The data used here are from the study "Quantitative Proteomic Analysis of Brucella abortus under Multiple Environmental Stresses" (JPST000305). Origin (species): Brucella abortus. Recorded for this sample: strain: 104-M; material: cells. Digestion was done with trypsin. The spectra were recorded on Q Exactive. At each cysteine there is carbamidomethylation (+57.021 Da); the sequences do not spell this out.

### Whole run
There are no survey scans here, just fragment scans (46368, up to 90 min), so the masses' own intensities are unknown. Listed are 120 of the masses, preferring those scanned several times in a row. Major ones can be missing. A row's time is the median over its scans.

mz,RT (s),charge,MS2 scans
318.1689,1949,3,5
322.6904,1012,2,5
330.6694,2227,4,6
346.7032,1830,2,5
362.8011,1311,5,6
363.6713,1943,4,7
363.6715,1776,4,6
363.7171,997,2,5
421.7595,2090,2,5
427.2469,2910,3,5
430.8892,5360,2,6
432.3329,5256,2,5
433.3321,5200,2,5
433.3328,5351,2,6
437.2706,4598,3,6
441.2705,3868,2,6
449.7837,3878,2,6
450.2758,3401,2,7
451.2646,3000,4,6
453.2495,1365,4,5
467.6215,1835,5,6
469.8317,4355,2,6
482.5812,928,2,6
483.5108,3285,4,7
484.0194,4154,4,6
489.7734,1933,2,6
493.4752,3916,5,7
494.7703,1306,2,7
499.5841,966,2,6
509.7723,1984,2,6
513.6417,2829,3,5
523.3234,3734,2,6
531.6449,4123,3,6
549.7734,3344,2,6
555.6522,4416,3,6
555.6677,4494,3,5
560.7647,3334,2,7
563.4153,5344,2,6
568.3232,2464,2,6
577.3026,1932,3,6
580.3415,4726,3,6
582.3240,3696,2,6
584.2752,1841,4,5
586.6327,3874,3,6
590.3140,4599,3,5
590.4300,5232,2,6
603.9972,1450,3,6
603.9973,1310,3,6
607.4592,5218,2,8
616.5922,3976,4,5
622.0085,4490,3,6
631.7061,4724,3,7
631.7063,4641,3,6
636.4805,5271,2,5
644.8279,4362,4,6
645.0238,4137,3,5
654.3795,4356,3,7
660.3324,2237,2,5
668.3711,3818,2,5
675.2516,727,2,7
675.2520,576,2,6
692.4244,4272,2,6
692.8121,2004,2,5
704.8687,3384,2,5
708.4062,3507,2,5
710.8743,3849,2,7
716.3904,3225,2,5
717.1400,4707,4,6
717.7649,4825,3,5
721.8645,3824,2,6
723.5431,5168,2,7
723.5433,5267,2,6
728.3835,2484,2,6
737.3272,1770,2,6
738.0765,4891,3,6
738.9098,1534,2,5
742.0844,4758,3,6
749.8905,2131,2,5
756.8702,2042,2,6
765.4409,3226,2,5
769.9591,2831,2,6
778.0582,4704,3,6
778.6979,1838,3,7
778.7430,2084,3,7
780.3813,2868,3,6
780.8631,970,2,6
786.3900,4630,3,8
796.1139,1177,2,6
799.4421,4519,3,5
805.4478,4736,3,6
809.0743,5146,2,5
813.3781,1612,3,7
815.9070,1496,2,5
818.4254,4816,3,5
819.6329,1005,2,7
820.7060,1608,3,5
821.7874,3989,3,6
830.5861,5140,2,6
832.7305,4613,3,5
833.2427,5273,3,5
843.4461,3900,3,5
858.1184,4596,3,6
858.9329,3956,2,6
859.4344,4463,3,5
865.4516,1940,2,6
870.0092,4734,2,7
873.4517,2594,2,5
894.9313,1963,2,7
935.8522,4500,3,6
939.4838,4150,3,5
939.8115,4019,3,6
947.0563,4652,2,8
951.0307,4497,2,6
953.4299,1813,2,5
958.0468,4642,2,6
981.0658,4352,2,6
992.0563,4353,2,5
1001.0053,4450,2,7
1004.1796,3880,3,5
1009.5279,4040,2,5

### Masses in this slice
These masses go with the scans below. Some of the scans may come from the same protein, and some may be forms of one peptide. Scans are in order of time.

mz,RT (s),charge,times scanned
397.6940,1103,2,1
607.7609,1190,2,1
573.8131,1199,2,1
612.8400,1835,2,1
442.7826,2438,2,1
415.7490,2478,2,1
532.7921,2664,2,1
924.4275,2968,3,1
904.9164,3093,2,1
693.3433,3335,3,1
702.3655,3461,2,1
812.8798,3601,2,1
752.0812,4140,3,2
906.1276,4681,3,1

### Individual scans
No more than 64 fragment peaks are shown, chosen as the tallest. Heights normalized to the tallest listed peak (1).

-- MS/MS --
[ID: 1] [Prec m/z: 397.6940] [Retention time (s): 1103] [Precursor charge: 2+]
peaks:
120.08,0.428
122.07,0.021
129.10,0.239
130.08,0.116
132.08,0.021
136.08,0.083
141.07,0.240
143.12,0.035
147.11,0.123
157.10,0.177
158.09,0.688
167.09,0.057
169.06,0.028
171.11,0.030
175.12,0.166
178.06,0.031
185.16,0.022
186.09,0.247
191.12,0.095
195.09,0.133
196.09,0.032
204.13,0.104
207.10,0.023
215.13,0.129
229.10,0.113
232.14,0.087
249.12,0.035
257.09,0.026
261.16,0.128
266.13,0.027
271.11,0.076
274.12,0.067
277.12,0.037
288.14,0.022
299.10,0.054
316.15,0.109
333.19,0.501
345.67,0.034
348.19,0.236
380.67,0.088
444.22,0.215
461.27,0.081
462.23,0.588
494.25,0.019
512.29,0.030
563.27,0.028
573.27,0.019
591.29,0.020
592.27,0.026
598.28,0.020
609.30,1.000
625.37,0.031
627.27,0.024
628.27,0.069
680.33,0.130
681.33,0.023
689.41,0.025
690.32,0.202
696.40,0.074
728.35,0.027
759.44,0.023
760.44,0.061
Marked peaks:
120.08 → imm F
158.09 → a2
169.06 → b2-NH3
175.12 → y1
232.14 → y2
249.12 → int FE-CO
277.12 → int FE
333.19 → y3
444.22 → y4-H2O
462.23 → y4
591.29 → y5-H2O
592.27 → y5-NH3
609.30 → y5
680.33 → y6
Best hit: NAFETGR (secure, 99%)

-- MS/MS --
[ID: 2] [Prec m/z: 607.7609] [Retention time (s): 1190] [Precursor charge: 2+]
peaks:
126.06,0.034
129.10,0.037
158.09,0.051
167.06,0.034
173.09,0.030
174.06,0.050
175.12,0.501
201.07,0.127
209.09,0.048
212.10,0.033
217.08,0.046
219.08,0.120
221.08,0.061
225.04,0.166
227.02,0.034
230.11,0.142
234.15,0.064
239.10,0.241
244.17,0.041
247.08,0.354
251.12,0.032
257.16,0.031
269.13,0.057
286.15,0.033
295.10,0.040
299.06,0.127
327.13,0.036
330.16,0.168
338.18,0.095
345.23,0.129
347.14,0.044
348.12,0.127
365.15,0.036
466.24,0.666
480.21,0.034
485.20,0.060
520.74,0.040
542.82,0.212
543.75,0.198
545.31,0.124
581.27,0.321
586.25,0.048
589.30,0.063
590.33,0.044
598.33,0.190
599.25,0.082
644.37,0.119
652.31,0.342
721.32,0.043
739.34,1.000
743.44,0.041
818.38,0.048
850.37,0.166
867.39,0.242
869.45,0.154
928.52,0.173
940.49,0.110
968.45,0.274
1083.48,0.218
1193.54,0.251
Marked peaks:
158.09 → y1-NH3
175.12 → y1
212.10 → int TQ-H2O
217.08 → int DT
219.08 → a2
230.11 → int TQ
247.08 → b2
338.18 → y2
348.12 → b3
466.24 → y4
581.27 → y5
599.25 → precursor-NH3 2+
652.31 → y6
721.32 → y7-H2O
739.34 → y7
850.37 → y8-NH3
867.39 → y8
968.45 → y9
1083.48 → y10
Best hit: MDTQSADGAYR (secure, 99%)
Probable second peptide in the scan: ERGQVVAEAVR (2+, m/z 607.34): b2 286.15, y3 345.23, y5 545.31, y6 644.37, y7 743.44, b8 869.45, y9 928.52, b9 940.49

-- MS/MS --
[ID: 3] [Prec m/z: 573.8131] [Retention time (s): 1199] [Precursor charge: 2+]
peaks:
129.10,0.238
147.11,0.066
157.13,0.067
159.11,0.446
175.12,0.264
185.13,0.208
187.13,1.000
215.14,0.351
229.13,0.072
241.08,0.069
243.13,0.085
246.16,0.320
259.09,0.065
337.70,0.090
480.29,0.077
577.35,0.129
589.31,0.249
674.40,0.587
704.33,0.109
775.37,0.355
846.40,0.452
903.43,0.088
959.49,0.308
Marked peaks:
129.10 → y1-H2O
147.11 → y1
215.14 → b2
337.70 → y6 2+
480.29 → y4
577.35 → y5
674.40 → y6
Best hit: TLEEPPPHVK (secure, 99%)

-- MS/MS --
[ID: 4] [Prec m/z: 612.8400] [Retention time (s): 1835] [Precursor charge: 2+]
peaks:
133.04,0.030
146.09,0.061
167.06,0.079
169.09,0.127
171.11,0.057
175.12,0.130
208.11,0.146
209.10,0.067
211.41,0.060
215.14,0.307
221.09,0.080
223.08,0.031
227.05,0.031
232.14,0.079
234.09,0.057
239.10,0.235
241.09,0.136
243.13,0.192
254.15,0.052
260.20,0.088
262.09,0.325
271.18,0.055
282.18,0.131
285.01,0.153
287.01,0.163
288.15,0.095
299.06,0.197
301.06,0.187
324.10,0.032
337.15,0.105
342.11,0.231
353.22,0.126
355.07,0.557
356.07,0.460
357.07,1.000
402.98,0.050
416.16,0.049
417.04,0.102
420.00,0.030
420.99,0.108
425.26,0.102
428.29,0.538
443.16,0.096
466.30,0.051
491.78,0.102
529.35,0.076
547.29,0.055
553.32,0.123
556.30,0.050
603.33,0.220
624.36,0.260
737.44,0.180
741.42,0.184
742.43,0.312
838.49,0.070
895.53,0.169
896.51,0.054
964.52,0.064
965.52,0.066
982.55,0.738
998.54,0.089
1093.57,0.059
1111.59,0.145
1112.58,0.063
Marked peaks:
175.12 → y1
215.14 → a2
243.13 → b2
271.18 → y2-NH3
425.26 → y3
491.78 → y9 2+
547.29 → y10-H2O 2+
553.32 → y4
556.30 → y10 2+
624.36 → y5
737.44 → y6
838.49 → y7
895.53 → y8
964.52 → y9-H2O
965.52 → y9-NH3
982.55 → y9
1093.57 → y10-H2O
1111.59 → y10
Best hit: IESGTLAQHLR (secure, 99%)

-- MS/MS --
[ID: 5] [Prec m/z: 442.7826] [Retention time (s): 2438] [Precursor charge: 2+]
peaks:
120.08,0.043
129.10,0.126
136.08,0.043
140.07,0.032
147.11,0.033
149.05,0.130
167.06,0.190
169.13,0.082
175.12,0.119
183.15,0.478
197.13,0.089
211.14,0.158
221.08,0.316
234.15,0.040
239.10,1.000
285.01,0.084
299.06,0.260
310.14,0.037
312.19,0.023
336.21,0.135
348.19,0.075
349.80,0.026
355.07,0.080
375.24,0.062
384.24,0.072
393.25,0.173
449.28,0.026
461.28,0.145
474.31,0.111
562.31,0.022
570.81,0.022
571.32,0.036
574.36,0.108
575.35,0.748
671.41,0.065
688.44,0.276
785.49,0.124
Marked peaks:
169.13 → a2
175.12 → y1
197.13 → b2
312.19 → int PIT
336.21 → y6-NH3 2+
375.24 → y3
384.24 → y7-H2O 2+
393.25 → y7 2+
474.31 → y4
575.35 → y5
671.41 → y6-NH3
688.44 → y6
785.49 → y7
Best hit: VPITVLSR (secure, 99%)

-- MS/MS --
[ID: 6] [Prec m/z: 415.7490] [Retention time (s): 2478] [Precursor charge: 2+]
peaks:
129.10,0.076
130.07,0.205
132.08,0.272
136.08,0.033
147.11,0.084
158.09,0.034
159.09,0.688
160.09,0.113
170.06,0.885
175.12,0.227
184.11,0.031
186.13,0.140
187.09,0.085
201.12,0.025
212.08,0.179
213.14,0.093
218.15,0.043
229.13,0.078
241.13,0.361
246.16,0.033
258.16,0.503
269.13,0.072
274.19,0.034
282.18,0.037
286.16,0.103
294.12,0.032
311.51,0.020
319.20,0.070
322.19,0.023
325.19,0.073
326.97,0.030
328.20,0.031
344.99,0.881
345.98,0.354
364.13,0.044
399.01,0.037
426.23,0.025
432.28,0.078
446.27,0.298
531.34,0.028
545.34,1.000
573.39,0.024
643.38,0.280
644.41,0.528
Marked peaks:
158.09 → y1-NH3
159.09 → imm W
175.12 → y1
201.12 → int VT
229.13 → y2-NH3
246.16 → y2
258.16 → a2
286.16 → b2
328.20 → y3-NH3
446.27 → y4
545.34 → y5
644.41 → y6
Best hit: WVVTVAR (secure, 99%)

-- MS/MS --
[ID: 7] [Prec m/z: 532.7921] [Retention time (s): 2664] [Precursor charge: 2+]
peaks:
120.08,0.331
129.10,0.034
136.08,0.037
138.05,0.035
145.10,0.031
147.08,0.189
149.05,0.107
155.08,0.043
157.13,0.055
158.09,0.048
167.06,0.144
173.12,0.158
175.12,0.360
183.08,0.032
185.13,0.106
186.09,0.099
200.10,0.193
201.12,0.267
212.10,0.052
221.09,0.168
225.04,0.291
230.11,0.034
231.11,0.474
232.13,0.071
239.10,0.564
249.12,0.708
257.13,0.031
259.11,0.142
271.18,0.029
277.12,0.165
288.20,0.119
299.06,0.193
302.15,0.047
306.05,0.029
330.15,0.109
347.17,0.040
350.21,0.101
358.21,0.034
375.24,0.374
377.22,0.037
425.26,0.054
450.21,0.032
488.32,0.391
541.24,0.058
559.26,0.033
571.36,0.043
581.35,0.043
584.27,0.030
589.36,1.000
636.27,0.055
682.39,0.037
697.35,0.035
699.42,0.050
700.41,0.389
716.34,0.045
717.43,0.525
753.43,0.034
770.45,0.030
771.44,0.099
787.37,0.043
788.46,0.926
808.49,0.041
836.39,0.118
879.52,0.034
Marked peaks:
120.08 → imm F
158.09 → y1-NH3
175.12 → y1
200.10 → int AQ
201.12 → int LS
212.10 → int QT-H2O
230.11 → int QT
249.12 → a2
259.11 → b2-H2O
271.18 → y2-NH3
277.12 → b2
288.20 → y2
330.15 → b3-H2O
347.17 → int FAQ
350.21 → y6-H2O 2+
358.21 → y3-NH3
375.24 → y3
488.32 → y4
559.26 → b5-H2O
571.36 → y5-H2O
589.36 → y5
699.42 → y6-H2O
700.41 → y6-NH3
717.43 → y6
770.45 → y7-H2O
771.44 → y7-NH3
788.46 → y7
Best hit: EFAQTLSIR (secure, 99%)

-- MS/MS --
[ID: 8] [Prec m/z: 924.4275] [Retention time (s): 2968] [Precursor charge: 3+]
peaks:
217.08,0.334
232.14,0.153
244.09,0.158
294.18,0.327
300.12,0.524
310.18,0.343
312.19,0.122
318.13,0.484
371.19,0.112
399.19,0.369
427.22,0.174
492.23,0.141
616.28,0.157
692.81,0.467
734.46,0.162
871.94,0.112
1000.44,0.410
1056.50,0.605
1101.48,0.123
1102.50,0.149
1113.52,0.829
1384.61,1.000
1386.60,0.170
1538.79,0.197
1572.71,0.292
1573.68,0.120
Marked peaks:
217.08 → b2
232.14 → y2
244.09 → int DQ
294.18 → int PTI-H2O
300.12 → b3-H2O
312.19 → int PTI
318.13 → b3
399.19 → b4-H2O
427.22 → int PTID
492.23 → y4
692.81 → y12 2+
1056.50 → y19 2+
1101.48 → y9
1384.61 → y12
1572.71 → y14
Best hit: TDTVDQPTIDLSTPGEHCQAIMEGR (probable, 90%)

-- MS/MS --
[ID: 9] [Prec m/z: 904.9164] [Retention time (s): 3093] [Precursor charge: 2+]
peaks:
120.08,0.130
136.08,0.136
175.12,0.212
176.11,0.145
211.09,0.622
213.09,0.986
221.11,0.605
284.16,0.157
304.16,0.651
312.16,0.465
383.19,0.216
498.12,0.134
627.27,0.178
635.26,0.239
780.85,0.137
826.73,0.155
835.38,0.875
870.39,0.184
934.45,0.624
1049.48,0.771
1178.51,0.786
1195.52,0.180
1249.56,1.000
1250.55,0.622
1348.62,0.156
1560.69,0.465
Marked peaks:
120.08 → imm F
175.12 → y1
213.09 → int PD
304.16 → y2
312.16 → int PDV
383.19 → int PDVA
627.27 → int PDVAED
635.26 → y5
780.85 → y14 2+
835.38 → y7
934.45 → y8
1049.48 → y9
1178.51 → y10
1249.56 → y11
1348.62 → y12
1560.69 → y14
Best hit: FTPDVAEDVSLSEDER (secure, 99%)

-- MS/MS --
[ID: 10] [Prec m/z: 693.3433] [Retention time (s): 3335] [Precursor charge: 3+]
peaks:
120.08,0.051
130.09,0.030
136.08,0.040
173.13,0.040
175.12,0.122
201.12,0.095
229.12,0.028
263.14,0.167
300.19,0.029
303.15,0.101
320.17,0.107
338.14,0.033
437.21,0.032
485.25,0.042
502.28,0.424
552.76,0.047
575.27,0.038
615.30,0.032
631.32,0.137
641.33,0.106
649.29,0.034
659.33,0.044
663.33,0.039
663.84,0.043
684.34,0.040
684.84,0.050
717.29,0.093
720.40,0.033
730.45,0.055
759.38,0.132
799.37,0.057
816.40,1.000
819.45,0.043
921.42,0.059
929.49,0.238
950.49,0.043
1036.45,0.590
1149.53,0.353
Marked peaks:
120.08 → imm F
136.08 → imm Y
175.12 → y1
201.12 → int DL-CO
229.12 → int DL
303.15 → b2-NH3
320.17 → b2
485.25 → y4-NH3
502.28 → y4
575.27 → b9 2+
631.32 → y5
659.33 → b5
717.29 → int PQNFDD
759.38 → y6
799.37 → y7-NH3
816.40 → y7
921.42 → b7
929.49 → y8
1036.45 → b8
1149.53 → b9
Best hit: YRPQNFDDLIGQEPMVR (secure, 99%)

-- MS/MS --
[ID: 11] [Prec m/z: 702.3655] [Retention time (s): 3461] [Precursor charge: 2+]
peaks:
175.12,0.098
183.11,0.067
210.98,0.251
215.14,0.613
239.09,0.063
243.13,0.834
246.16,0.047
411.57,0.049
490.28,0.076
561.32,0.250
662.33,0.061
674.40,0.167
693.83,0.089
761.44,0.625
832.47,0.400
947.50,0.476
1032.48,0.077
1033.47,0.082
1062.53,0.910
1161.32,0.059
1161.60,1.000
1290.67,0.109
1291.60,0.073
Marked peaks:
175.12 → y1
215.14 → a2
243.13 → b2
246.16 → y2
490.28 → y4
561.32 → y5
674.40 → y6
761.44 → y7
832.47 → y8
947.50 → y9
1062.53 → y10
1161.60 → y11
Best hit: IEVDDASLAMIAR (secure, 99%)

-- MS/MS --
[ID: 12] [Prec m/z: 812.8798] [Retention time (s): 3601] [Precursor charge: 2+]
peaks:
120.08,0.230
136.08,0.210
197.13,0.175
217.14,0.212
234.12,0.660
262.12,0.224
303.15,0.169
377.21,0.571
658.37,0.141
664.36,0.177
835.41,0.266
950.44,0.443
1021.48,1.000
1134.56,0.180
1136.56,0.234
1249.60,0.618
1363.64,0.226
Marked peaks:
120.08 → imm F
234.12 → a2
262.12 → b2
377.21 → y3
835.41 → y7
950.44 → y8
1021.48 → y9
1134.56 → y10
1249.60 → y11
1363.64 → y12
Best hit: NFNDLADELTDTRT (secure, 99%)

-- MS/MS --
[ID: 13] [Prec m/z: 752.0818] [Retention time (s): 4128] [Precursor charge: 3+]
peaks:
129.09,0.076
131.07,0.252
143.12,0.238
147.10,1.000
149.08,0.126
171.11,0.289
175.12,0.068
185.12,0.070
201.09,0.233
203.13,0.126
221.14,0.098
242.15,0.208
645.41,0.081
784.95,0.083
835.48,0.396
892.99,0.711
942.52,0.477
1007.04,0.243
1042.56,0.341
Marked peaks:
143.12 → a2
171.11 → b2
175.12 → y1
201.09 → int AE
242.15 → b3
645.41 → y5
784.95 → y14 2+
835.48 → y15 2+
892.99 → y16 2+
942.52 → y17 2+
1007.04 → y18 2+
1042.56 → y19 2+
Best hit: GIAEVDTATRPVQAAEMLLIR (probable, 90%)

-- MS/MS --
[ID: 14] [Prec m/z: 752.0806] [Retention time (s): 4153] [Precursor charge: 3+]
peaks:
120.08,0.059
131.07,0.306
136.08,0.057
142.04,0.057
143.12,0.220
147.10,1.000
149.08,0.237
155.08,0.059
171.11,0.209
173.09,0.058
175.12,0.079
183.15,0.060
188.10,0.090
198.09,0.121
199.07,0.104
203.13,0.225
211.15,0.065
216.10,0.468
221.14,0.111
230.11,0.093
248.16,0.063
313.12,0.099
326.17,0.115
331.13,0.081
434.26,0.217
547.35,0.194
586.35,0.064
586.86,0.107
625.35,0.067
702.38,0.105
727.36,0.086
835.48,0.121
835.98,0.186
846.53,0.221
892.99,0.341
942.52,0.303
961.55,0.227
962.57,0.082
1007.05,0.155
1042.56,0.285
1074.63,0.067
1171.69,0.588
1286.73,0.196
Same precursor as scan 13 and at about the same time. The peaks in common include that scan's b2, y1, y15 2+, y16 2+, y17 2+, y18 2+ and y19 2+.
Marked peaks:
143.12 → a2
171.11 → b2
175.12 → y1
835.48 → y15 2+
835.98 → y15 2+ iso1
892.99 → y16 2+
942.52 → y17 2+
1007.05 → y18 2+
1042.56 → y19 2+
Best hit: GIAEVDTATRPVQAAEMLLIR (probable, 90%)
Probable second peptide in the scan: NTDPLDSLVISVTK (2+, m/z 751.41): b2 216.10, y2 248.16, b3 331.13, y4 434.26, y5 547.35, y8 846.53, y11 1171.69, y12 1286.73

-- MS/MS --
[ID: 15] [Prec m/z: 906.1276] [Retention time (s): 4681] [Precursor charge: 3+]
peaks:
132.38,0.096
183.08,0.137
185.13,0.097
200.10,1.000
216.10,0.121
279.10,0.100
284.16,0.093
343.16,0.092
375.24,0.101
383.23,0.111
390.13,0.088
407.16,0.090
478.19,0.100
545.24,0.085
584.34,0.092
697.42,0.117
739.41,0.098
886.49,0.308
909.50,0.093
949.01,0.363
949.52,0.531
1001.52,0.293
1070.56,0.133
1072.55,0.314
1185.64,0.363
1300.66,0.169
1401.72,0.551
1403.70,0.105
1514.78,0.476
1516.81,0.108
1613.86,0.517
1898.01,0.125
Marked peaks:
183.08 → b2-NH3
185.13 → int LA
200.10 → b2
279.10 → int YD
284.16 → int PSV
343.16 → int DVGA
375.24 → y3
383.23 → int PSVV
407.16 → int QYD
478.19 → b4
739.41 → y6
886.49 → y7
949.01 → y17 2+
949.52 → y17 2+ iso1
1001.52 → y8
1070.56 → y20 2+
1072.55 → y9
1185.64 → y10
1300.66 → y11
1401.72 → y12
1514.78 → y13
1613.86 → y14
Best hit: AQYDVGADPSVVLTDLADFNHLVTR (secure, 99%)

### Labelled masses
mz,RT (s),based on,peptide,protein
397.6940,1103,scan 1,NAFETGR,dnaX
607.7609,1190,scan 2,MDTQSADGAYR,dnaX
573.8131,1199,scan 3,TLEEPPPHVK,dnaX
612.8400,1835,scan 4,IESGTLAQHLR,dnaX
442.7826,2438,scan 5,VPITVLSR,dnaX
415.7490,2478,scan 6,WVVTVAR,dnaX
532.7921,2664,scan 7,EFAQTLSIR,dnaX
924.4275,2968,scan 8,TDTVDQPTIDLSTPGEHCQAIMEGR,dnaX
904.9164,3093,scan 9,FTPDVAEDVSLSEDER,dnaX
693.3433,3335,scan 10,YRPQNFDDLIGQEPMVR,dnaX
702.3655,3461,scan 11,IEVDDASLAMIAR,dnaX
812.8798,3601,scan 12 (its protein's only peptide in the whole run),NFNDLADELTDTRT,TPR domain protein (Q57BD4) (rests on one peptide)
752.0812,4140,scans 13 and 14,GIAEVDTATRPVQAAEMLLIR,dnaX
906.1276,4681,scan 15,AQYDVGADPSVVLTDLADFNHLVTR,dnaX

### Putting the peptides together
- Scans 1, 2, 3, 4, 5, 6, 7, 8, 9, 10, 11, 13, 14 and 15: 13 peptides of DNA polymerase III subunit gamma/tau (dnaX, Q57FY0). These scans cover residues 1-11, 17-33, 37-43, 73-97, 153-162, 173-180, 189-199, 207-219, 281-305, 308-323, 328-336, 348-368 and 524-530 of its 602 residues.